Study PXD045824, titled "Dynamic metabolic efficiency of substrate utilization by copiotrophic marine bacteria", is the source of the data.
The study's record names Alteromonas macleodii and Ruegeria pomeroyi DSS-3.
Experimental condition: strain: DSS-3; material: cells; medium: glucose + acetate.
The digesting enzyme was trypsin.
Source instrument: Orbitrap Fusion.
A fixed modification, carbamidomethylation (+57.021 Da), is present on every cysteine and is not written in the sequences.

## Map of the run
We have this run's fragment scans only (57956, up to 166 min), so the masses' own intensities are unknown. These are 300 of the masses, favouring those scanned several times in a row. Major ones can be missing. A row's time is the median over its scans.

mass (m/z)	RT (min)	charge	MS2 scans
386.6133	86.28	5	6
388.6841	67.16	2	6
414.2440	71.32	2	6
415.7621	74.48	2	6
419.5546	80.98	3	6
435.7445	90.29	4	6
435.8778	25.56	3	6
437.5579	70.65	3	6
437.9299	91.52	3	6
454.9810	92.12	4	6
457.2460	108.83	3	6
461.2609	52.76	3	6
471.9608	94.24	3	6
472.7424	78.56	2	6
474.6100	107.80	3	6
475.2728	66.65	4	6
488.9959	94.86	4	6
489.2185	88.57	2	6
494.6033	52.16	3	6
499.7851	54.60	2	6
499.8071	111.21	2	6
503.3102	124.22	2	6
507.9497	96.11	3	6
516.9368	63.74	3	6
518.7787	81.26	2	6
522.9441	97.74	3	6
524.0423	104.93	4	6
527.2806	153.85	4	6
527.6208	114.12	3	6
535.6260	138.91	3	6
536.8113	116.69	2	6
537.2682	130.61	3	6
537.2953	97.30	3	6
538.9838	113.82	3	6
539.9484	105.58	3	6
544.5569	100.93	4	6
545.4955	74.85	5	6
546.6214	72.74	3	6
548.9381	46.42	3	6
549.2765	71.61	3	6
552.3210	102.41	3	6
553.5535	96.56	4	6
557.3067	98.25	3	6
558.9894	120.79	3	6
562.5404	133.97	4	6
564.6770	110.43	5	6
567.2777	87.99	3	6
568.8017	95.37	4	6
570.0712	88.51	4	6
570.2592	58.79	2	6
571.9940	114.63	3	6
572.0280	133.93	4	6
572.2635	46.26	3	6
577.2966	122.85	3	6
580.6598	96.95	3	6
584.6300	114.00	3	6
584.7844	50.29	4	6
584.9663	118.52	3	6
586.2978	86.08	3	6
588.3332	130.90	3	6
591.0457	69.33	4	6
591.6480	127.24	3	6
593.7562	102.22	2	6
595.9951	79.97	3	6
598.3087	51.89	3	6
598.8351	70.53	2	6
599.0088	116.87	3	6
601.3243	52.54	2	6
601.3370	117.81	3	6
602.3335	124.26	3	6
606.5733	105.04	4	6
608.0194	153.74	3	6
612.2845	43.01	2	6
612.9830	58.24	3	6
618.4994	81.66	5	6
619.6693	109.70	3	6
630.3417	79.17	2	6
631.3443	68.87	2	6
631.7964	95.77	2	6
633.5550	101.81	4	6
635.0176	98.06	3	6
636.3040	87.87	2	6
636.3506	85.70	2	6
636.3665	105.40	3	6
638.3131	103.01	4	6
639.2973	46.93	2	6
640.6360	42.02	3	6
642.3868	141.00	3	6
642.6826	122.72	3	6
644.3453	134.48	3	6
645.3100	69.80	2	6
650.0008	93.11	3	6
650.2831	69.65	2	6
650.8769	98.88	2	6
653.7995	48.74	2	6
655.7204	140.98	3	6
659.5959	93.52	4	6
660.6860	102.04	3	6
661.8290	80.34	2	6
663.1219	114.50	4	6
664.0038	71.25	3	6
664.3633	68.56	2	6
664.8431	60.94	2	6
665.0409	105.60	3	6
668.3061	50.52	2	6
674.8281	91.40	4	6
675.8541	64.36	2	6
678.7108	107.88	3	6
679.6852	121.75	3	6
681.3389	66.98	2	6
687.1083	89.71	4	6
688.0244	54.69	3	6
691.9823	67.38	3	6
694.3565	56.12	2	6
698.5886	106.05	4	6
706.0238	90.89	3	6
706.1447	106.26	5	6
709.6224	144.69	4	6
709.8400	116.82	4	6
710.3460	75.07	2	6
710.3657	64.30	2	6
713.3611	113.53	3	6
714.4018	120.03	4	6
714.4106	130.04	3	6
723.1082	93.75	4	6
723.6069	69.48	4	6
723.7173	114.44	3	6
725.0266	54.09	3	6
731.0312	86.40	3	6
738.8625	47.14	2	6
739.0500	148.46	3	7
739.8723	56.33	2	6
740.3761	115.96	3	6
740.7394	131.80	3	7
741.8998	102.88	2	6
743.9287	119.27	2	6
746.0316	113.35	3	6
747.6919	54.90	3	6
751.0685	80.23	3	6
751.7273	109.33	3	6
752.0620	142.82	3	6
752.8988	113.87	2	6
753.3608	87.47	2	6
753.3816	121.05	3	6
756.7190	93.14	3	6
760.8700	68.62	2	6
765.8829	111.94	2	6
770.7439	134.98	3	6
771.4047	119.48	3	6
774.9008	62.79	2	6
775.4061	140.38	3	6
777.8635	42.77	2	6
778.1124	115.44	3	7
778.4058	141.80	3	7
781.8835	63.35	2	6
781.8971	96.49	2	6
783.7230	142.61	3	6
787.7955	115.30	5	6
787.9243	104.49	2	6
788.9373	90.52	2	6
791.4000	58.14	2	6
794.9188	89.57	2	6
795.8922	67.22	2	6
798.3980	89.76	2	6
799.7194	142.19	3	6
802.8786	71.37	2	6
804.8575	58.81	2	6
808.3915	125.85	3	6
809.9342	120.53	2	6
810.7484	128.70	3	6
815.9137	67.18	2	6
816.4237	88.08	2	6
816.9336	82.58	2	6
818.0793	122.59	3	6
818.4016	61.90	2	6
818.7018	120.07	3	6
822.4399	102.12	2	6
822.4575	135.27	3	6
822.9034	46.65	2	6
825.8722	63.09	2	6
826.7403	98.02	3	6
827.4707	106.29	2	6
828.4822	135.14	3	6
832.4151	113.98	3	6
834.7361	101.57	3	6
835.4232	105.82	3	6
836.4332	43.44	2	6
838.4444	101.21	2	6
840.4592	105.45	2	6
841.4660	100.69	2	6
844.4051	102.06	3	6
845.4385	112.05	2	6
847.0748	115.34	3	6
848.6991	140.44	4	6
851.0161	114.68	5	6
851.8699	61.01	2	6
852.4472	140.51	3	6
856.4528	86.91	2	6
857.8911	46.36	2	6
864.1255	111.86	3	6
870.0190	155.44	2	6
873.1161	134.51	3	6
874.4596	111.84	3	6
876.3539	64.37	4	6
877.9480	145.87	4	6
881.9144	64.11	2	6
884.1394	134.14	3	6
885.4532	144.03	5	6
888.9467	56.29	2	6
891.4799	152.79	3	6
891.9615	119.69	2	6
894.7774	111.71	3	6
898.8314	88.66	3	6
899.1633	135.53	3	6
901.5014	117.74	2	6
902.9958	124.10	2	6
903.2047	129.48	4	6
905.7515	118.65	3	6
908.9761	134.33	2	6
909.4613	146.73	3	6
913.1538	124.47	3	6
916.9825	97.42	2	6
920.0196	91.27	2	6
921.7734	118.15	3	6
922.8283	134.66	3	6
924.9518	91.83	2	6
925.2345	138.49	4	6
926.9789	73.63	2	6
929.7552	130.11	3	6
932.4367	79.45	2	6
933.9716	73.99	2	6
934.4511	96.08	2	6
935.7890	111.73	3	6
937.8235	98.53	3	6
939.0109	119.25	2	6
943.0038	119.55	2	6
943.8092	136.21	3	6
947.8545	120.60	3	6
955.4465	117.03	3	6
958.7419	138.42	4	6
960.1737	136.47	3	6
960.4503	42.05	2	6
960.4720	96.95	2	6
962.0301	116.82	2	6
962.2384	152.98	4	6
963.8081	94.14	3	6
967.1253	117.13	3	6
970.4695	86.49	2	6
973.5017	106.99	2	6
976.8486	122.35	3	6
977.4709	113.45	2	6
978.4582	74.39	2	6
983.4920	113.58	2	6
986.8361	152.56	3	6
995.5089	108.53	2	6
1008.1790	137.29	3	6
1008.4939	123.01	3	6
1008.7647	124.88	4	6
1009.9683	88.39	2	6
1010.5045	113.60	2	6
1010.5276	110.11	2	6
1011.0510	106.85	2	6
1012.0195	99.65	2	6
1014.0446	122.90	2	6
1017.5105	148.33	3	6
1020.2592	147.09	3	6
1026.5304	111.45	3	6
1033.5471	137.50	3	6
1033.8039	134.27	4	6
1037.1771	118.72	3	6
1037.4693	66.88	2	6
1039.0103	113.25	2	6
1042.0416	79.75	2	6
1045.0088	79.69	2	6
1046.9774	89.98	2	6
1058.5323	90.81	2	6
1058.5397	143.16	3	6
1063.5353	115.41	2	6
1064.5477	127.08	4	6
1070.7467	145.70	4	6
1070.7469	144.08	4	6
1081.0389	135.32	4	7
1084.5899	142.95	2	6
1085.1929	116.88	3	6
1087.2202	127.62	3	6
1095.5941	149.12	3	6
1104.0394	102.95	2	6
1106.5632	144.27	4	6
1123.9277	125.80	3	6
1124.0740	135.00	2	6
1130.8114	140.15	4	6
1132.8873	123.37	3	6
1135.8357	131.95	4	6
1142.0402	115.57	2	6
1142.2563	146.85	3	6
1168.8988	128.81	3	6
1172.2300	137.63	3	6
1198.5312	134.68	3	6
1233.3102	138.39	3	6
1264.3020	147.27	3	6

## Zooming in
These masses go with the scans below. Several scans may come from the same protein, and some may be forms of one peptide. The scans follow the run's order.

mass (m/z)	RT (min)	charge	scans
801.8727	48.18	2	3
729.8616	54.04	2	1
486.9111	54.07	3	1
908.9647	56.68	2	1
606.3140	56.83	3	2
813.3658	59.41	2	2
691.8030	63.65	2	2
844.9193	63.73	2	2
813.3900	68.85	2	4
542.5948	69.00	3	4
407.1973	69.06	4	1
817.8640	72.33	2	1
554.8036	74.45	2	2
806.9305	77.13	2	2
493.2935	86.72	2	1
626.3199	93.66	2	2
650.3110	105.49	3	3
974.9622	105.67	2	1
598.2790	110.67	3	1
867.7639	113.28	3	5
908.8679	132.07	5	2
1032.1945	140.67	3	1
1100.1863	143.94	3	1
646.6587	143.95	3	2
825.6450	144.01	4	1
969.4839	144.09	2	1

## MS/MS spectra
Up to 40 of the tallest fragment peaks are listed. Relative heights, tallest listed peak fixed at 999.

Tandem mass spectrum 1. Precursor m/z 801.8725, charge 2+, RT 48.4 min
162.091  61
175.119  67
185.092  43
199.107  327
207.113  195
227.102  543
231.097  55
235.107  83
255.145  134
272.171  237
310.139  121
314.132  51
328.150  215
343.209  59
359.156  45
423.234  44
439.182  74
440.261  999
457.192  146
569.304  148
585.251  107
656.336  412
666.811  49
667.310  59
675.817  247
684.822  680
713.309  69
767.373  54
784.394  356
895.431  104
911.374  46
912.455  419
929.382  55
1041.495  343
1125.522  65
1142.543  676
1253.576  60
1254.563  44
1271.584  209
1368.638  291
Interpretation: FSPETEQQSEPAPR
Confidence: near certain
Protein: 5-bromo-4-chloroindolyl phosphate hydrolysis protein (SPO2985, Q5LP65)
Matched peaks:
175.119: y1
185.092: int SP
199.107: int PE-CO
207.113: a2
227.102: int PE
231.097: int ET
235.107: b2
255.145: y2-NH3
272.171: y2
310.139: int PET-H2O
314.132: int SPE
328.150: int PET
343.209: y3
359.156: int TEQ
423.234: y4-NH3
440.261: y4
457.192: int PETE
569.304: y5
585.251: int PETEQ
656.336: y6
675.817: y12-H2O^2
684.822: y12^2
713.309: int PETEQQ
767.373: y7-NH3
784.394: y7
895.431: y8-NH3
912.455: y8
1041.495: y9
1125.522: y10-NH3
1142.543: y10
1253.576: y11-H2O
1254.563: y11-NH3
1271.584: y11
1368.638: y12

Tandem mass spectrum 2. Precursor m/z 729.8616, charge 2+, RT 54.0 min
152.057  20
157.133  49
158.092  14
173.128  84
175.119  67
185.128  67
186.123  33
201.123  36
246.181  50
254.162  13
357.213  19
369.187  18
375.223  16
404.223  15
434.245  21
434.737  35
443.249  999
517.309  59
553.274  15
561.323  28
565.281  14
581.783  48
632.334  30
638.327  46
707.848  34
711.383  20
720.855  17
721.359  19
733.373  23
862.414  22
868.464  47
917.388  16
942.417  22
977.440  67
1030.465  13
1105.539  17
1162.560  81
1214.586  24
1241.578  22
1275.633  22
Interpretation: TVEEDPRDLTGAR
Confidence: near certain
Protein: 5-bromo-4-chloroindolyl phosphate hydrolysis protein (SPO2985, Q5LP65)
Matched peaks:
158.092: y1-NH3
173.128: a2
175.119: y1
201.123: b2
254.162: int PR
369.187: int DPR
404.223: y4
434.245: y8-H2O^2
434.737: y8-NH3^2
443.249: y8^2
517.309: y5
565.281: y10^2
632.334: y6
720.855: precursor-H2O^2
721.359: precursor-H2O^2 M+1
868.464: y8-NH3
942.417: b8
1241.578: y11-NH3
Likely co-fragmented peptide: ALIGKDEGDSVEVK (2+), giving b2 185.128, y2 246.181, y3 375.223, y5 561.323, y7 733.373, y8 862.414, y9 977.440, y10 1105.539, y11 1162.560, b12 1214.586

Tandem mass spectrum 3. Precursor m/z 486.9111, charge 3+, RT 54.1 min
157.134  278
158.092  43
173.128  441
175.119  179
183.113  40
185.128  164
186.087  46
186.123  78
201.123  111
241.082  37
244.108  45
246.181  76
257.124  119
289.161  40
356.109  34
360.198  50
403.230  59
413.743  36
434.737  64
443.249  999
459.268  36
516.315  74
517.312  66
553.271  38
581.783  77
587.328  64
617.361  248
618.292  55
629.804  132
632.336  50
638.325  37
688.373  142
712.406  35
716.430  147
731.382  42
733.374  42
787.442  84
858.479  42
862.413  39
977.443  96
Same neutral mass as scan 2, in a different charge state and at about the same time. Recurring here: that scan's b2, y1, y5, y6 and y8^2.
Interpretation: TVEEDPRDLTGAR
Confidence: very likely
Protein: 5-bromo-4-chloroindolyl phosphate hydrolysis protein (SPO2985, Q5LP65)
Matched peaks:
158.092: y1-NH3
173.128: a2
175.119: y1
183.113: b2-H2O
201.123: b2
434.737: y8-NH3^2
443.249: y8^2
517.312: y5
629.804: y11^2
632.336: y6

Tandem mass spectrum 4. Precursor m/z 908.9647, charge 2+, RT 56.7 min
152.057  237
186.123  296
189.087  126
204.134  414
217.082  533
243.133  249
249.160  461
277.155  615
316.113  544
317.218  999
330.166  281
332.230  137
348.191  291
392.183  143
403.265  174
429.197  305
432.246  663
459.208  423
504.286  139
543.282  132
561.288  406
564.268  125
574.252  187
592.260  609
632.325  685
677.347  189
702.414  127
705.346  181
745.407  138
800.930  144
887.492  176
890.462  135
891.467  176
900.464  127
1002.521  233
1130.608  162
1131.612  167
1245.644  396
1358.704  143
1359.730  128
Interpretation: SELEIDKDNAGELAGKK
Confidence: very likely
Protein: Taurine ABC transporter, periplasmic taurine-binding protein (tauA, Q5LVM6)
Matched peaks:
189.087: a2
217.082: b2
330.166: b3
332.230: y3
403.265: y4
459.208: b4
702.414: y7
800.930: y15^2
887.492: y9
1002.521: y10
1130.608: y11
1131.612: y11 M+1
1245.644: y12

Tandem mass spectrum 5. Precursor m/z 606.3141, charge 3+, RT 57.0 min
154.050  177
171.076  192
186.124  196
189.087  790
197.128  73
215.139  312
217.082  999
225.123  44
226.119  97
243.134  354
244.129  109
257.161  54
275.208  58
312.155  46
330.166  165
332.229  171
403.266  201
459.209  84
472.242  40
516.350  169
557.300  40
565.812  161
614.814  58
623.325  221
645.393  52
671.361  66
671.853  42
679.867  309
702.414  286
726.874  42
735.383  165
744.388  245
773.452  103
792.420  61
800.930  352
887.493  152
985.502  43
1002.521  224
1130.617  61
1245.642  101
Same neutral mass as scan 4, at another charge and at about the same time. The peaks in common include scan 4's y3, y4, y7, y9, y10, y11, y12 and y15^2.
Interpretation: SELEIDKDNAGELAGKK
Confidence: near certain
Protein: Taurine ABC transporter, periplasmic taurine-binding protein (tauA, Q5LVM6)
Matched peaks:
186.124: int GK
189.087: a2
215.139: int EL-CO
217.082: b2
225.123: int EL-H2O
243.134: int EL
244.129: int DK
257.161: int AGK
275.208: y2
312.155: b3-H2O
330.166: b3
332.229: y3
403.266: y4
459.209: b4
472.242: int IDKD
516.350: y5
557.300: y11-NH3^2
565.812: y11^2
614.814: y12-NH3^2
623.325: y12^2
645.393: y6
679.867: y13^2
702.414: y7
735.383: y14-H2O^2
744.388: y14^2
773.452: y8
792.420: y15-NH3^2
800.930: y15^2
887.493: y9
985.502: y10-NH3
1002.521: y10
1130.617: y11
1245.642: y12

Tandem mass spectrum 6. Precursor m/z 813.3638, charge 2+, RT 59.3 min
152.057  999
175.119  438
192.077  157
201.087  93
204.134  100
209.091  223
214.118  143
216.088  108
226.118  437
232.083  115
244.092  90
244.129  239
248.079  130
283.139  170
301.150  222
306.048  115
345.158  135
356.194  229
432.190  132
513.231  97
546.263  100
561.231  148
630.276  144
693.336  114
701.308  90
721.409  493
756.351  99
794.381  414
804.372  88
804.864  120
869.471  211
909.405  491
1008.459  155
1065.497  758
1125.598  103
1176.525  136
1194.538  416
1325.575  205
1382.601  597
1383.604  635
Interpretation: DKGMEGVDTFQQDR
Confidence: near certain
Protein: 5-bromo-4-chloroindolyl phosphate hydrolysis protein (SPO2985, Q5LP65)
Matched peaks:
175.119: y1
226.118: b2-H2O
244.092: int QD
244.129: b2
283.139: b3-H2O
301.150: b3
432.190: b4
546.263: y4
561.231: b5
693.336: y5
794.381: y6
909.405: y7
1065.497: y9
1176.525: y10-H2O
1194.538: y10
1325.575: y11
1382.601: y12
1383.604: y12 M+1

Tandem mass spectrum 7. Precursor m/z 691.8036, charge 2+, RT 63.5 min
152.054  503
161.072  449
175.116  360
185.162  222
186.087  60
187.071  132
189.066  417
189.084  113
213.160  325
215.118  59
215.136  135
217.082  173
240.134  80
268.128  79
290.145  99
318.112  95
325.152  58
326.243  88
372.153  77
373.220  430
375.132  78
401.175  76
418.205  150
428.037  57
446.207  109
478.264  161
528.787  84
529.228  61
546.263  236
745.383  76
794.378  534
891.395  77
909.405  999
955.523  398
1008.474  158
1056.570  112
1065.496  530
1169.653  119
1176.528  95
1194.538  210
Relative to scan 6, the neutral mass is about 243.12 Da lighter. Shared peaks include that scan's y1, y4, y6, y7, y9 and y10. Shifted by that mass: scan 6's b4 to 189.066 (b2 here), b5 to 318.112 (b3 here).
Interpretation: GMEGVDTFQQDR
Confidence: near certain
Protein: 5-bromo-4-chloroindolyl phosphate hydrolysis protein (SPO2985, Q5LP65)
Matched peaks:
161.072: a2
175.116: y1
187.071: int EG
189.066: b2
217.082: int DT
290.145: y2
318.112: b3
372.153: int QQD
375.132: b4
401.175: y3-NH3
418.205: y3
546.263: y4
794.378: y6
891.395: y7-H2O
909.405: y7
1008.474: y8
1065.496: y9
1176.528: y10-H2O
1194.538: y10

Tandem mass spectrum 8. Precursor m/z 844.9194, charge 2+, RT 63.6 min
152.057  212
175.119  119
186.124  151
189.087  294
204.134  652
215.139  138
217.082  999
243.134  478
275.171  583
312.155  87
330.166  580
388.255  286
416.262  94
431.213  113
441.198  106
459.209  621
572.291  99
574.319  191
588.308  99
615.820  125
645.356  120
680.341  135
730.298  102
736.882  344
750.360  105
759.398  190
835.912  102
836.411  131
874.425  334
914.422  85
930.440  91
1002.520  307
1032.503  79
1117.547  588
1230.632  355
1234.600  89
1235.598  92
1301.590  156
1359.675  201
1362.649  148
Compared with scan 4, the neutral mass is about 128.09 Da lighter. Recurring here: scan 4's b2, b3 and b4. Moved by the same mass: that scan's y3 to 204.134 (y2 here), y4 to 275.171 (y3 here), y7 to 574.319 (y6 here), y9 to 759.398 (y8 here), y10 to 874.425 (y9 here).
Interpretation: SELEIDKDNAGELAGK
Confidence: near certain
Protein: Taurine ABC transporter, periplasmic taurine-binding protein (tauA, Q5LVM6)
Matched peaks:
186.124: y2-H2O
189.087: a2
204.134: y2
215.139: int EL-CO
217.082: b2
243.134: int EL
275.171: y3
312.155: b3-H2O
330.166: b3
388.255: y4
431.213: a4
441.198: b4-H2O
459.209: b4
572.291: b5
574.319: y6
615.820: y12^2
645.356: y7
680.341: y13^2
736.882: y14^2
759.398: y8
835.912: precursor-H2O^2
836.411: precursor-NH3^2
874.425: y9
930.440: b8
1002.520: y10
1117.547: y11
1230.632: y12
1301.590: b12
1359.675: y13

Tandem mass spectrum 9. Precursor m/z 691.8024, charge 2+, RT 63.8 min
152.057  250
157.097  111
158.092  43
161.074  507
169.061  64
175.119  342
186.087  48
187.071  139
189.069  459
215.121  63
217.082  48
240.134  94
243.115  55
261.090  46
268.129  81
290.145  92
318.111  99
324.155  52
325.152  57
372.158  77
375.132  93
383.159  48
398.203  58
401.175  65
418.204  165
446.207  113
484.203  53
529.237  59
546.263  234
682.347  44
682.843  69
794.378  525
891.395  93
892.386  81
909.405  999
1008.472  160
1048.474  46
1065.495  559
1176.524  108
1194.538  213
The same precursor as scan 7 and at about the same time. The peaks in common include scan 7's y2, y3, y4, y6, y7, y8, y9 and y10.
Interpretation: GMEGVDTFQQDR
Confidence: near certain
Protein: 5-bromo-4-chloroindolyl phosphate hydrolysis protein (SPO2985, Q5LP65)
Matched peaks:
157.097: int GV
158.092: y1-NH3
161.074: a2
169.061: int EG-H2O
175.119: y1
187.071: int EG
189.069: b2
217.082: int DT
261.090: int ME
290.145: y2
318.111: b3
375.132: b4
401.175: y3-NH3
418.204: y3
529.237: y4-NH3
546.263: y4
794.378: y6
891.395: y7-H2O
892.386: y7-NH3
909.405: y7
1008.472: y8
1048.474: y9-NH3
1065.495: y9
1176.524: y10-H2O
1194.538: y10

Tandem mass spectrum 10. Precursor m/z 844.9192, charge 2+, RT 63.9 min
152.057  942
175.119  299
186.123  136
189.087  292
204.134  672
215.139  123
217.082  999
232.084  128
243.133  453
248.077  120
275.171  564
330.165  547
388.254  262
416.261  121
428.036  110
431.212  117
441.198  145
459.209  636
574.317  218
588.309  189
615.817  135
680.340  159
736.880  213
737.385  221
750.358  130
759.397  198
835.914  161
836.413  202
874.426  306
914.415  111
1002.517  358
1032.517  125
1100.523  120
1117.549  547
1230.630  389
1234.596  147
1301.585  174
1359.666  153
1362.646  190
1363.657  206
The same precursor as scan 8 and at about the same time. Shared peaks include that scan's y9, y10, y11, y12, y12^2, y13, y13^2 and y14^2.
Interpretation: SELEIDKDNAGELAGK
Confidence: near certain
Protein: Taurine ABC transporter, periplasmic taurine-binding protein (tauA, Q5LVM6)
Matched peaks:
186.123: y2-H2O
189.087: a2
204.134: y2
215.139: int EL-CO
217.082: b2
243.133: int EL
275.171: y3
330.165: b3
388.254: y4
431.212: a4
441.198: b4-H2O
459.209: b4
574.317: y6
615.817: y12^2
680.340: y13^2
736.880: y14^2
737.385: y14^2 M+1
759.397: y8
835.914: precursor-H2O^2
836.413: precursor-NH3^2
874.426: y9
1002.517: y10
1100.523: y11-NH3
1117.549: y11
1230.630: y12
1301.585: b12
1359.666: y13

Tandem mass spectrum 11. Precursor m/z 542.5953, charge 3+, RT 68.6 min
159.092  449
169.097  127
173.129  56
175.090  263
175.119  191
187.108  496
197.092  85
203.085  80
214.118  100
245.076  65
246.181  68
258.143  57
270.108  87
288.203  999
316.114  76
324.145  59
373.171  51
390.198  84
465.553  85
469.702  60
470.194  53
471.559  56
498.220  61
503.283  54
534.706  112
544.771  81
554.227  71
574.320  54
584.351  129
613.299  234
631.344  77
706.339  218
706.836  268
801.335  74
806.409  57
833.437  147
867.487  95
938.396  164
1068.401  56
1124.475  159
Interpretation: DVWHERGDVEDLR
Confidence: near certain
Protein: Glutamate dehydrogenase (SPO1743, Q5LSM4)
Matched peaks:
159.092: W immonium
175.119: y1
187.108: a2
197.092: b2-H2O
245.076: int ED
288.203: y2
324.145: int WH
498.220: b8^2
544.771: y9^2
613.299: y10^2
631.344: y5
706.339: y11^2
706.836: y11^2 M+1

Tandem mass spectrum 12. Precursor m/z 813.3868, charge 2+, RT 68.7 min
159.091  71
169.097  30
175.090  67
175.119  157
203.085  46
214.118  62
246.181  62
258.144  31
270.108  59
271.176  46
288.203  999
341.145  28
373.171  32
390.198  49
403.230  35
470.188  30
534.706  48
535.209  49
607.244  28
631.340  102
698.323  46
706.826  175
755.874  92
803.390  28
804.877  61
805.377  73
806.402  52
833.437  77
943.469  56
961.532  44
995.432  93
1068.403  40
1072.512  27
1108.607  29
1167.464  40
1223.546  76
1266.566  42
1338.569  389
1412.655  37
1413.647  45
Same neutral mass as scan 11, at another charge and at about the same time. Shared peaks include scan 11's y1, y2 and y5.
Interpretation: DVWHERGDVEDLR
Confidence: near certain
Protein: Glutamate dehydrogenase (SPO1743, Q5LSM4)
Matched peaks:
159.091: W immonium
175.119: y1
271.176: y2-NH3
288.203: y2
403.230: y3
631.340: y5
755.874: y12^2
803.390: y7
804.877: precursor-NH3^2
805.377: b6-H2O
995.432: b8
1223.546: b10
1338.569: b11
Likely co-fragmented peptide: AMEDAFKSTAALNEK (2+), giving b2 203.085, y3 390.198, y8 833.437, y9 961.532, y10 1108.607

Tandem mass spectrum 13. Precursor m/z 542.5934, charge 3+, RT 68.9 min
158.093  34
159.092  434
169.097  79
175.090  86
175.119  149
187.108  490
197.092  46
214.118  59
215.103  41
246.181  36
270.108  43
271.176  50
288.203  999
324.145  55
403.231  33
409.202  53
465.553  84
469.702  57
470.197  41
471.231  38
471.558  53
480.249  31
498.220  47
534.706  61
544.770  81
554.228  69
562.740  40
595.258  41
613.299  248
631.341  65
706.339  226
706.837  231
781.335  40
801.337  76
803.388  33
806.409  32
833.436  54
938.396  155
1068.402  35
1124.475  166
Same neutral mass as scan 12, at another charge and at about the same time. The peaks in common include that scan's y1, y2, y3, y5 and y7.
Interpretation: DVWHERGDVEDLR
Confidence: very likely
Protein: Glutamate dehydrogenase (SPO1743, Q5LSM4)
Matched peaks:
158.093: y1-NH3
159.092: W immonium
175.119: y1
187.108: a2
197.092: b2-H2O
215.103: b2
271.176: y2-NH3
288.203: y2
324.145: int WH
403.231: y3
409.202: y10^3
471.231: y11^3
480.249: y8^2
498.220: b8^2
544.770: y9^2
613.299: y10^2
631.341: y5
706.339: y11^2
706.837: y11^2 M+1
803.388: y7

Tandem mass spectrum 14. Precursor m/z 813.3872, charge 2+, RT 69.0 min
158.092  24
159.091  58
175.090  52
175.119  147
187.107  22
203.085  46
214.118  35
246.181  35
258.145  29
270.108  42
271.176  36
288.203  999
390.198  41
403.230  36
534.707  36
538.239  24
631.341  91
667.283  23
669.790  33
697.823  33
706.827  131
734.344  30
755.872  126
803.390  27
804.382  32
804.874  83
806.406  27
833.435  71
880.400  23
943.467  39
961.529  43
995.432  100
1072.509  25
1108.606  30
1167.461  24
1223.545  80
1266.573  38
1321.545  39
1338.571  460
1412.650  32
The same precursor as scan 12 and at about the same time. The peaks in common include that scan's b10, b11, y1, y2, y3, y5, y7 and y12^2.
Interpretation: DVWHERGDVEDLR
Confidence: near certain
Protein: Glutamate dehydrogenase (SPO1743, Q5LSM4)
Matched peaks:
158.092: y1-NH3
159.091: W immonium
175.119: y1
187.107: a2
271.176: y2-NH3
288.203: y2
403.230: y3
538.239: b4
631.341: y5
667.283: b5
669.790: b11^2
697.823: y11-NH3^2
755.872: y12^2
803.390: y7
804.382: precursor-H2O^2
804.874: precursor-NH3^2
880.400: b7
995.432: b8
1223.545: b10
1321.545: b11-NH3
1338.571: b11
Likely co-fragmented peptide: AMEDAFKSTAALNEK (2+), giving b2 203.085, y3 390.198, y8 833.435, y9 961.529, y10 1108.606

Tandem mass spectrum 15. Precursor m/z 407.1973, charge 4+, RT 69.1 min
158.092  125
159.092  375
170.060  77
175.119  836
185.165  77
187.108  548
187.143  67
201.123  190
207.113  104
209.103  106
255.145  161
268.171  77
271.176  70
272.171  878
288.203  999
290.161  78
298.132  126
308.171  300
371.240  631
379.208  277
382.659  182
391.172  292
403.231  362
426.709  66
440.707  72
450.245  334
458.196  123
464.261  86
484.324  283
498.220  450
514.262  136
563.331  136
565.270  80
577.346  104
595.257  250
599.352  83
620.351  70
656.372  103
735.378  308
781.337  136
The same neutral mass as scan 14, at another charge and at about the same time. The peaks in common include scan 14's y1, y2 and y3.
Interpretation: DVWHERGDVEDLR
Confidence: very likely
Protein: Glutamate dehydrogenase (SPO1743, Q5LSM4)
Matched peaks:
158.092: y1-NH3
159.092: W immonium
175.119: y1
187.108: a2
271.176: y2-NH3
288.203: y2
403.231: y3
440.707: b7^2
458.196: int ERGD
498.220: b8^2
514.262: y4-H2O
Likely co-fragmented peptide: AVHAALGDIVPR (3+), giving y2 272.171, b3 308.171, y3 371.240, b4 379.208, b5 450.245, y4 484.324, b6 563.331, y5 599.352, b7 620.351, y6 656.372, b8 735.378

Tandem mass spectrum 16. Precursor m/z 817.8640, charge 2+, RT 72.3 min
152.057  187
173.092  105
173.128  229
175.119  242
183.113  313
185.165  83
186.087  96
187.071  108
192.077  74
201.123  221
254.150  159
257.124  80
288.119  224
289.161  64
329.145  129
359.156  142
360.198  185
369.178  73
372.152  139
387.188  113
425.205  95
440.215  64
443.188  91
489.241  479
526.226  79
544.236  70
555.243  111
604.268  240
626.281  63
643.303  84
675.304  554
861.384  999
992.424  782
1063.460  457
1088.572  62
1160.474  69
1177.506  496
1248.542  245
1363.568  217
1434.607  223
Interpretation: VTADANAMWADEANR
Confidence: near certain
Protein: Taurine ABC transporter, periplasmic taurine-binding protein (tauA, Q5LVM6)
Matched peaks:
173.092: int TA
173.128: a2
175.119: y1
183.113: b2-H2O
186.087: int AN
187.071: int AD
201.123: b2
254.150: b3-H2O
257.124: int ANA
288.119: int TAD
289.161: y2
359.156: int TADA
360.198: y3
369.178: b4-H2O
372.152: int ADAN
387.188: b4
440.215: b5-H2O
489.241: y4
555.243: b6-NH3
604.268: y5
626.281: b7-NH3
643.303: b7
675.304: y6
861.384: y7
992.424: y8
1063.460: y9
1160.474: y10-NH3
1177.506: y10
1248.542: y11
1363.568: y12
1434.607: y13

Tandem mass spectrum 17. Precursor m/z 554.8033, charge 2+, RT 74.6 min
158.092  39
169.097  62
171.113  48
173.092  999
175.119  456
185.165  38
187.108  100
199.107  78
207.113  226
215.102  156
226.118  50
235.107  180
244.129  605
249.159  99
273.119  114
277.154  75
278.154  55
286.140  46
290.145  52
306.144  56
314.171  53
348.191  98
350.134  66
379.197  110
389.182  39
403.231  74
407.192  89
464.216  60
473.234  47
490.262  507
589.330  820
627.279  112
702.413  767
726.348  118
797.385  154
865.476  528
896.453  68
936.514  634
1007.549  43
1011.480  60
Interpretation: TAAYLVSIDR
Confidence: near certain
Protein: Glutamate dehydrogenase (SPO1743, Q5LSM4)
Matched peaks:
158.092: y1-NH3
169.097: int VS-H2O
173.092: b2
175.119: y1
187.108: int VS
207.113: int AY-CO
226.118: b3-H2O
235.107: int AY
244.129: b3
249.159: int YL-CO
273.119: y2-NH3
277.154: int YL
290.145: y2
306.144: int AAY
348.191: int AYL
379.197: a4
389.182: b4-H2O
403.231: y3
407.192: b4
473.234: y4-NH3
490.262: y4
589.330: y5
702.413: y6
865.476: y7
936.514: y8
1007.549: y9
Likely co-fragmented peptide: VDVAVYDAMK (2+), giving b2 215.102, y2 278.154, b3 314.171, y4 464.216, y5 627.279, y6 726.348, y7 797.385, y8 896.453, y9 1011.480

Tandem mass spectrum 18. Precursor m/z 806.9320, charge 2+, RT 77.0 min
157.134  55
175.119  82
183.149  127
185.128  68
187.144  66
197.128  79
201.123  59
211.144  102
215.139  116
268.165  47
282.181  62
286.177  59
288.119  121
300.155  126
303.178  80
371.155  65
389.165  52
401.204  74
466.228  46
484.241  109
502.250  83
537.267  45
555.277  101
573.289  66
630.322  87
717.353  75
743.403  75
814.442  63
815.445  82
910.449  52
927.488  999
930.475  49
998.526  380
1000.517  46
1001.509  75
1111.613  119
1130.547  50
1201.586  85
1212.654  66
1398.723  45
Interpretation: ITADTLAPLSPTEQR
Confidence: near certain
Protein: Transcriptional regulator, MarR family (SPO0821, Q5LV81)
Matched peaks:
157.134: int LA-CO
175.119: y1
183.149: int PL-CO
185.128: int LA
187.144: a2
197.128: b2-H2O
201.123: int LS
211.144: int PL
215.139: b2
268.165: b3-H2O
282.181: int LAP
286.177: b3
288.119: int TAD
303.178: y2
389.165: int TADT
401.204: b4
484.241: b5-H2O
502.250: b5
630.322: y5
717.353: y6
927.488: y8
998.526: y9
1111.613: y10
1212.654: y11
1398.723: y13

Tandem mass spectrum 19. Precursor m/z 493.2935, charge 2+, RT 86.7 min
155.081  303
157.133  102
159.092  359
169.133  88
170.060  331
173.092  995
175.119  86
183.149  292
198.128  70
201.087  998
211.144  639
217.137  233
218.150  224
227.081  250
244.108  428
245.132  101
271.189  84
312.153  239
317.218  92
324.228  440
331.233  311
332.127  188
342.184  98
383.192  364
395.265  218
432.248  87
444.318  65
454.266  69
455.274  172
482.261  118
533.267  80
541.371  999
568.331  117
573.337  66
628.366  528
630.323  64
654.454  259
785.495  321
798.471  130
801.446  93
Interpretation: AEMLPLIAK
Confidence: very likely
Protein: Taurine ABC transporter, periplasmic taurine-binding protein (tauA, Q5LVM6)
Matched peaks:
173.092: a2
183.149: int LP-CO
201.087: b2
211.144: int LP
217.137: int ML-CO
218.150: y2
245.132: int ML
271.189: y5^2
324.228: int LPL
331.233: y3
332.127: b3
342.184: int MLP
395.265: int PLIA
444.318: y4
541.371: y5
654.454: y6
785.495: y7
Likely co-fragmented peptide: WGIPVDAVK (2+), giving b2 244.108, y3 317.218, y4 432.248, y6 628.366, y8 798.471

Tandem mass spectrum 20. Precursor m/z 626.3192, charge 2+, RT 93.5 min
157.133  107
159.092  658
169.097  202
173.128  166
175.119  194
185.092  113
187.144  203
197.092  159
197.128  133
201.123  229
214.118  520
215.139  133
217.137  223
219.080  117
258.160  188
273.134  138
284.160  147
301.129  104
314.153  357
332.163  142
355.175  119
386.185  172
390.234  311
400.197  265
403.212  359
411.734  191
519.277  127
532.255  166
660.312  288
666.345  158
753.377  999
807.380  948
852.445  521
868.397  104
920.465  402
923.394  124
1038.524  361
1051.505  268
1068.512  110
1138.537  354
Interpretation: VNWVSFESGVK
Confidence: very likely
Protein: Taurine ABC transporter, periplasmic taurine-binding protein (tauA, Q5LVM6)
Matched peaks:
159.092: W immonium
197.092: b2-NH3
214.118: b2
390.234: y4
400.197: b3
519.277: y5
666.345: y6
753.377: y7
852.445: y8
1038.524: y9
Likely co-fragmented peptide: ISMIFQEPMR (2+), giving y1 175.119, b2 201.123, b3 332.163, y3 403.212, y4 532.255, y5 660.312, y6 807.380, y7 920.465, y8 1051.505, y9 1138.537

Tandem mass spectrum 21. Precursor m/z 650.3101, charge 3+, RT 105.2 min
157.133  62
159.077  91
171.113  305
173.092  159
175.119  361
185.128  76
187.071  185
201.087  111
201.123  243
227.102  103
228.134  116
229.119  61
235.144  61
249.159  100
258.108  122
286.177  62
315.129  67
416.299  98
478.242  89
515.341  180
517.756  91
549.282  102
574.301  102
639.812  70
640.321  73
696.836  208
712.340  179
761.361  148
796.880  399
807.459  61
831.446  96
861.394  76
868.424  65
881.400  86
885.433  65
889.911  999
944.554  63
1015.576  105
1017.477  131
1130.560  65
Interpretation: AVGEAENMLGEMSDAIRR
Confidence: near certain
Protein: 5-bromo-4-chloroindolyl phosphate hydrolysis protein (SPO2985, Q5LP65)
Matched peaks:
157.133: int AI-CO
159.077: int GE-CO
171.113: b2
173.092: int EA-CO
175.119: y1
185.128: int AI
187.071: int GE
201.087: int EA
228.134: b3
258.108: int GEA
315.129: int AEN
515.341: y4
517.756: y9^2
574.301: y10^2
639.812: y11^2
696.836: y12^2
761.361: y13^2
796.880: y14^2
861.394: y15^2
881.400: y16-NH3^2
889.911: y16^2
1017.477: y9-NH3
1130.560: y10-NH3

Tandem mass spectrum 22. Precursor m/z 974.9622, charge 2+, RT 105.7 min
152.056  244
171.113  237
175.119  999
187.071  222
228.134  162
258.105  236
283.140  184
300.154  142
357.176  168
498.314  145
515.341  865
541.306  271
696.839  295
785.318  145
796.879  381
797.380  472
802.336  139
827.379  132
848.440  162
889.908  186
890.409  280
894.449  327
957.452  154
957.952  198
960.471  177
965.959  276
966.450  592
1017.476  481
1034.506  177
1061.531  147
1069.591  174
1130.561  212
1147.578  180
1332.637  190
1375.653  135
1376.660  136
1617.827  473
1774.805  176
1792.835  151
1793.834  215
The same neutral mass as scan 21, at another charge and at about the same time. Shared peaks include that scan's b2, b3, y1, y4, y12^2, y14^2 and y16^2.
Interpretation: AVGEAENMLGEMSDAIRR
Confidence: near certain
Protein: 5-bromo-4-chloroindolyl phosphate hydrolysis protein (SPO2985, Q5LP65)
Matched peaks:
171.113: b2
175.119: y1
187.071: int GE
228.134: b3
300.154: int LGE
357.176: b4
498.314: y4-NH3
515.341: y4
696.839: y12^2
785.318: b8-NH3
796.879: y14^2
797.380: y14^2 M+1
802.336: b8
848.440: y7
889.908: y16^2
890.409: y16^2 M+1
965.959: precursor-H2O^2
966.450: precursor-NH3^2
1017.476: y9-NH3
1034.506: y9
1130.561: y10-NH3
1147.578: y10
1375.653: y12-NH3
1376.660: y12-NH3 M+1
1774.805: b17

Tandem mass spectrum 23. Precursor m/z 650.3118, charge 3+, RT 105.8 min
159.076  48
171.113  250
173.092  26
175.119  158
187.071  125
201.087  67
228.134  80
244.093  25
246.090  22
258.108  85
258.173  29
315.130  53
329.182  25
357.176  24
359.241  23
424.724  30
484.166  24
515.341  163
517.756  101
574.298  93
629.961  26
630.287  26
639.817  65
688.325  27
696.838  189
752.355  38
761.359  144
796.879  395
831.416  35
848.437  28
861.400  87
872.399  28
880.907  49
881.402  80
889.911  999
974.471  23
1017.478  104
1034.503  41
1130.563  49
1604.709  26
Same neutral mass as scan 22, in a different charge state and at about the same time. The peaks in common include scan 22's b4, y1, y4, y7, y9, y12^2, y14^2 and y16^2.
Interpretation: AVGEAENMLGEMSDAIRR
Confidence: near certain
Protein: 5-bromo-4-chloroindolyl phosphate hydrolysis protein (SPO2985, Q5LP65)
Matched peaks:
159.076: int GE-CO
171.113: b2
173.092: int EA-CO
175.119: y1
187.071: int GE
201.087: int EA
228.134: b3
244.093: int EN
246.090: int NM
258.108: int GEA
258.173: y4^2
315.130: int AEN
329.182: a4
357.176: b4
424.724: y7^2
515.341: y4
517.756: y9^2
574.298: y10^2
639.817: y11^2
688.325: y12-NH3^2
696.838: y12^2
752.355: y13-H2O^2
761.359: y13^2
796.879: y14^2
831.416: y7-NH3
848.437: y7
861.400: y15^2
880.907: y16-H2O^2
881.402: y16-NH3^2
889.911: y16^2
1017.478: y9-NH3
1034.503: y9
1130.563: y10-NH3

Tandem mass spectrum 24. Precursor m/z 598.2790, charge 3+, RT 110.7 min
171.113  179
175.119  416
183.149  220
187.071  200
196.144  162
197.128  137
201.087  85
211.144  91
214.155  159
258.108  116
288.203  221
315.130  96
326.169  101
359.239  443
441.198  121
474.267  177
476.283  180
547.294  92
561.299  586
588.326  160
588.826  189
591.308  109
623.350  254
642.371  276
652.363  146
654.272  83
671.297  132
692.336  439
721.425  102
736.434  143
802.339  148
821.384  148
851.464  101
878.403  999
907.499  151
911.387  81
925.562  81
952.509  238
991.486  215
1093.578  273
Against scan 21, the neutral mass is about 156.09 Da lighter. Recurring here: that scan's b2 and y1. Moved by the same mass: scan 21's y4 to 359.239 (y3 here).
Interpretation: AVGEAENMLGEMSDAIR
Confidence: near certain
Protein: 5-bromo-4-chloroindolyl phosphate hydrolysis protein (SPO2985, Q5LP65)
Matched peaks:
171.113: b2
175.119: y1
187.071: int GE
201.087: int EA
258.108: int GEA
288.203: y2
315.130: int AEN
359.239: y3
474.267: y4
561.299: y5
654.272: b7-NH3
671.297: b7
692.336: y6
802.339: b8
821.384: y7
878.403: y8
991.486: y9

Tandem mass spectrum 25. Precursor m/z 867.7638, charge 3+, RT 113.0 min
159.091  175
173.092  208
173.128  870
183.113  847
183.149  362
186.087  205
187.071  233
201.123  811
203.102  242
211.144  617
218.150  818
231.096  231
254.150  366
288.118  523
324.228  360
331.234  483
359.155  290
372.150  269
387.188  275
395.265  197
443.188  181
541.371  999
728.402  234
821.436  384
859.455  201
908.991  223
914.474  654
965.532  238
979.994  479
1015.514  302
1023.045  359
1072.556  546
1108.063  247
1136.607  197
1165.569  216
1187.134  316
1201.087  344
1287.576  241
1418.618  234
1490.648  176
Relative to scan 19, the neutral mass is about 1615.70 Da heavier. Recurring here: that scan's y2, y3 and y5.
Interpretation: VTADANAMWADEANRAEMLPLIAK
Confidence: near certain
Protein: Taurine ABC transporter, periplasmic taurine-binding protein (tauA, Q5LVM6)
Matched peaks:
159.091: W immonium
173.092: int TA
173.128: a2
183.113: b2-H2O
183.149: int LP-CO
186.087: int AN
187.071: int AD
201.123: b2
211.144: int LP
218.150: y2
254.150: b3-H2O
288.118: int TAD
324.228: int LPL
331.234: y3
359.155: int TADA
372.150: int ADAN
387.188: b4
395.265: int PLIA
541.371: y5
728.402: y13^2
821.436: y15^2
914.474: y16^2
979.994: y17^2
1015.514: y18^2
1108.063: y20^2
1165.569: y21^2
1201.087: y22^2

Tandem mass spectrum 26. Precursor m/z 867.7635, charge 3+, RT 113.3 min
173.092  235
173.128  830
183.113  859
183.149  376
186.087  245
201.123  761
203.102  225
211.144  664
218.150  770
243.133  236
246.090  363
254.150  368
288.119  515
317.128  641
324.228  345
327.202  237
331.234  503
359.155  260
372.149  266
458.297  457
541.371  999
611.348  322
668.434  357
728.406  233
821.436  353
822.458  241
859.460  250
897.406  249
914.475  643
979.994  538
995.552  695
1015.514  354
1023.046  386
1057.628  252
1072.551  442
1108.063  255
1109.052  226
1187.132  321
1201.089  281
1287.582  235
The same precursor as scan 25 and at about the same time. The peaks in common include that scan's y5, y13^2, y15^2, y16^2, y17^2, y18^2, y20^2 and y22^2.
Interpretation: VTADANAMWADEANRAEMLPLIAK
Confidence: very likely
Protein: Taurine ABC transporter, periplasmic taurine-binding protein (tauA, Q5LVM6)
Matched peaks:
173.092: int TA
173.128: a2
183.113: b2-H2O
183.149: int LP-CO
186.087: int AN
201.123: b2
211.144: int LP
218.150: y2
254.150: b3-H2O
288.119: int TAD
317.128: int NAM
324.228: int LPL
331.234: y3
359.155: int TADA
372.149: int ADAN
541.371: y5
728.406: y13^2
821.436: y15^2
914.475: y16^2
979.994: y17^2
1015.514: y18^2
1108.063: y20^2
1201.089: y22^2

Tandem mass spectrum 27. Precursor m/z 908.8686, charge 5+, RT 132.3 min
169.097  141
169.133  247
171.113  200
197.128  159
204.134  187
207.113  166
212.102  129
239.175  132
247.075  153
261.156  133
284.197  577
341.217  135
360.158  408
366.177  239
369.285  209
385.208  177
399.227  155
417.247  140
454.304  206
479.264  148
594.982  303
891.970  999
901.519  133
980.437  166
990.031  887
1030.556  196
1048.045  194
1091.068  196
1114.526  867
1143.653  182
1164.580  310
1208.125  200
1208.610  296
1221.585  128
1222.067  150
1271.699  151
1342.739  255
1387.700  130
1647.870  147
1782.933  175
Interpretation: no peptide assigned

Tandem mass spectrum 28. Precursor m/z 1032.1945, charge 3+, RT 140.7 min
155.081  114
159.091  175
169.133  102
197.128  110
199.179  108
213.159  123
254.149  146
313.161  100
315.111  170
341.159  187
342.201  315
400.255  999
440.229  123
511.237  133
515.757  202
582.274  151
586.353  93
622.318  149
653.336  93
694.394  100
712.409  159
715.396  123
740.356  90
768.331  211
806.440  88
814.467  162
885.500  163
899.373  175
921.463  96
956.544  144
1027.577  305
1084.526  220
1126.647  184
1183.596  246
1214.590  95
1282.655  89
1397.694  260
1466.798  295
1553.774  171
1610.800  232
Interpretation: VIMTLTAPGCPVAGEMPGWVAAAVESVPGVK
Confidence: very likely
Protein: MIP18 family-like domain-containing protein (SPO2619, Q5LQ77)
Matched peaks:
155.081: int PG
159.091: W immonium
169.133: int PV-CO
197.128: int PV
213.159: b2
254.149: int VPG
315.111: int PGC
341.159: int PGW
400.255: y4
440.229: int PGWV
586.353: y6
712.409: b7-H2O
715.396: y7
814.467: y8
885.500: y9
956.544: y10
1027.577: y11
1126.647: y12
1466.798: y15

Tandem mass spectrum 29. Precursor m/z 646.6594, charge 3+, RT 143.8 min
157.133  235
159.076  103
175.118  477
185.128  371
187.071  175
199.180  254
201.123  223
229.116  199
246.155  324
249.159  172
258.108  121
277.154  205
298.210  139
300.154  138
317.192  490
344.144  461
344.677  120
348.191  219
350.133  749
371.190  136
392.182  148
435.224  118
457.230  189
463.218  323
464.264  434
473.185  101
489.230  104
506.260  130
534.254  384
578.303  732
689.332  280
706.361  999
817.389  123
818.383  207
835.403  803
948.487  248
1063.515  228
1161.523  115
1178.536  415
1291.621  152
Interpretation: ADYLALLDDLEQNFAAR
Confidence: near certain
Protein: 5-bromo-4-chloroindolyl phosphate hydrolysis protein (SPO2985, Q5LP65)
Matched peaks:
157.133: int LA-CO
159.076: a2
175.118: y1
185.128: int LA
187.071: b2
201.123: int LD-CO
229.116: int LD
246.155: y2
249.159: int YL-CO
258.108: int EQ
277.154: int YL
298.210: int LAL
317.192: y3
344.144: int LDD
348.191: int YLA
350.133: b3
371.190: int LEQ
392.182: int DYL
435.224: a4
457.230: int LLDD
463.218: b4
464.264: y4
473.185: int DDLE
506.260: a5
534.254: b5
578.303: y5
689.332: y6-NH3
706.361: y6
817.389: y7-H2O
818.383: y7-NH3
835.403: y7
948.487: y8
1063.515: y9
1161.523: y10-NH3
1178.536: y10
1291.621: y11

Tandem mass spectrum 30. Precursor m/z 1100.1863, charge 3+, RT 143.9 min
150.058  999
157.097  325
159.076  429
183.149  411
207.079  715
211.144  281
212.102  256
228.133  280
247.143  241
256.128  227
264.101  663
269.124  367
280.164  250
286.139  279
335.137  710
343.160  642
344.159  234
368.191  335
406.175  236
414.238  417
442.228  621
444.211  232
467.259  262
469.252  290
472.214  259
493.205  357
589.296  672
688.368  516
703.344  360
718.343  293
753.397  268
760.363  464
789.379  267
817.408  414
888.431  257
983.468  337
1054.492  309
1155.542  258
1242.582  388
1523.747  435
Interpretation: GVADVFVEAGSIDSALDTYENAVNTGPLSAAGGM
Confidence: very likely
Protein: Taurine ABC transporter, periplasmic taurine-binding protein (tauA, Q5LVM6)
Matched peaks:
150.058: y1
157.097: b2
159.076: int SA
183.149: int PL-CO
207.079: y2
211.144: int PL
228.133: b3
247.143: int VF
256.128: int TGP
264.101: y3
286.139: int VAD
335.137: y4
343.160: b4
406.175: y5
442.228: b5
493.205: y6
589.296: b6
688.368: b7
703.344: y8
760.363: y9
817.408: b8

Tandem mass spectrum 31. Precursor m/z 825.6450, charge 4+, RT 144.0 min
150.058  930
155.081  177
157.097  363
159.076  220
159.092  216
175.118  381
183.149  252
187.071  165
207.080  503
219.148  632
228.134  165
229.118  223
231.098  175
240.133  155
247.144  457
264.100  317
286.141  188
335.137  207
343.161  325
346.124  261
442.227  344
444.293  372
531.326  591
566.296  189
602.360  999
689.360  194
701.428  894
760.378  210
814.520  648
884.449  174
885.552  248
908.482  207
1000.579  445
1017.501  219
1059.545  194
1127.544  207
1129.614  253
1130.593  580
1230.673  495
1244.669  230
Interpretation: GVADVFVEAGSIDSALDTYENAVNTGPLSAAGGM as its M+1 isotope
Confidence: very likely
Protein: Taurine ABC transporter, periplasmic taurine-binding protein (tauA, Q5LVM6)
Matched peaks:
150.058: y1
157.097: b2
207.080: y2
228.134: b3
264.100: y3
286.141: int VAD
335.137: y4
343.161: b4
442.227: b5
1127.544: y13-H2O

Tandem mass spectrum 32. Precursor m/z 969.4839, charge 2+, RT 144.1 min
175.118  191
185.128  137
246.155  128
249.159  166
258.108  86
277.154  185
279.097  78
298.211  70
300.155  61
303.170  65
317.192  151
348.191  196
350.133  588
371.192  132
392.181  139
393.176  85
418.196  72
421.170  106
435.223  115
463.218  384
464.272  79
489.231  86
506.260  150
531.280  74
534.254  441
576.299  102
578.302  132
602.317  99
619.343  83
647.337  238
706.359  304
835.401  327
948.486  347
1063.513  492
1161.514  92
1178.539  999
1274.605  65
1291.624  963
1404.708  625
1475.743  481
Same neutral mass as scan 29, in a different charge state and at about the same time. Recurring here: scan 29's y3, y5, y6, y7, y8, y9, y10 and y11.
Interpretation: ADYLALLDDLEQNFAAR
Confidence: near certain
Protein: 5-bromo-4-chloroindolyl phosphate hydrolysis protein (SPO2985, Q5LP65)
Matched peaks:
175.118: y1
185.128: int LA
246.155: y2
249.159: int YL-CO
258.108: int EQ
277.154: int YL
279.097: int DY
298.211: int LAL
317.192: y3
348.191: int YLA
350.133: b3
371.192: int LEQ
392.181: int DYL
435.223: a4
463.218: b4
506.260: a5
534.254: b5
578.302: y5
619.343: a6
647.337: b6
706.359: y6
835.401: y7
948.486: y8
1063.513: y9
1161.514: y10-NH3
1178.539: y10
1274.605: y11-NH3
1291.624: y11
1404.708: y12
1475.743: y13

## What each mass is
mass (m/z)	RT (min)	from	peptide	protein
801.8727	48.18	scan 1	FSPETEQQSEPAPR	5-bromo-4-chloroindolyl phosphate hydrolysis protein (Q5LP65)
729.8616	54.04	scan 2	TVEEDPRDLTGAR	5-bromo-4-chloroindolyl phosphate hydrolysis protein (Q5LP65)
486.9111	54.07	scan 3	TVEEDPRDLTGAR	5-bromo-4-chloroindolyl phosphate hydrolysis protein (Q5LP65)
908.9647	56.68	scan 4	SELEIDKDNAGELAGKK	tauA
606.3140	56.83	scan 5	SELEIDKDNAGELAGKK	tauA
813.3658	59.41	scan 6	DKGMEGVDTFQQDR	5-bromo-4-chloroindolyl phosphate hydrolysis protein (Q5LP65)
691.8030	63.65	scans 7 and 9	GMEGVDTFQQDR	5-bromo-4-chloroindolyl phosphate hydrolysis protein (Q5LP65)
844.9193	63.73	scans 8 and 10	SELEIDKDNAGELAGK	tauA
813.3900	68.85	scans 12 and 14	DVWHERGDVEDLR	Glutamate dehydrogenase (Q5LSM4)
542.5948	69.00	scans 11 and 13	DVWHERGDVEDLR	Glutamate dehydrogenase (Q5LSM4)
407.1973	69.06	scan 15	DVWHERGDVEDLR	Glutamate dehydrogenase (Q5LSM4)
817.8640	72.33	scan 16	VTADANAMWADEANR	tauA
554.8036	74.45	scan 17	TAAYLVSIDR	Glutamate dehydrogenase (Q5LSM4)
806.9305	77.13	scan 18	ITADTLAPLSPTEQR	Transcriptional regulator, MarR family (Q5LV81)
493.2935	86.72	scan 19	AEMLPLIAK	tauA
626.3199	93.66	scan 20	VNWVSFESGVK	tauA
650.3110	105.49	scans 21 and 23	AVGEAENMLGEMSDAIRR	5-bromo-4-chloroindolyl phosphate hydrolysis protein (Q5LP65)
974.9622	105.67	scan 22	AVGEAENMLGEMSDAIRR	5-bromo-4-chloroindolyl phosphate hydrolysis protein (Q5LP65)
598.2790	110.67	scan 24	AVGEAENMLGEMSDAIR	5-bromo-4-chloroindolyl phosphate hydrolysis protein (Q5LP65)
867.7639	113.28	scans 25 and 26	VTADANAMWADEANRAEMLPLIAK	tauA
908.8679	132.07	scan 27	unknown	-
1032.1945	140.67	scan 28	VIMTLTAPGCPVAGEMPGWVAAAVESVPGVK	MIP18 family-like domain-containing protein (Q5LQ77)
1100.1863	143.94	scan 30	GVADVFVEAGSIDSALDTYENAVNTGPLSAAGGM	tauA
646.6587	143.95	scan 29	ADYLALLDDLEQNFAAR	5-bromo-4-chloroindolyl phosphate hydrolysis protein (Q5LP65)
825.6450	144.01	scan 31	GVADVFVEAGSIDSALDTYENAVNTGPLSAAGGM as its M+1 isotope	tauA
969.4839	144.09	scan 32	ADYLALLDDLEQNFAAR	5-bromo-4-chloroindolyl phosphate hydrolysis protein (Q5LP65)

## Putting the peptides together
- Scans 1, 2, 3, 6, 7, 9, 21, 22, 23, 24, 29 and 32: 7 peptides of 5-bromo-4-chloroindolyl phosphate hydrolysis protein (SPO2985, Q5LP65). These scans cover residues 9-22, 152-165, 169-186, 209-221 and 252-268 of its 299 residues.
- Scans 4, 5, 8, 10, 16, 19, 20, 25, 26, 30 and 31: 7 peptides of Taurine ABC transporter, periplasmic taurine-binding protein (tauA, Q5LVM6). These scans cover residues 61-71, 121-137, 240-263 and 303-336 of its 336 residues.
- Scans 11, 12, 13, 14, 15 and 17: 2 peptides of Glutamate dehydrogenase (SPO1743, Q5LSM4). These scans cover residues 444-466 of its 476 residues.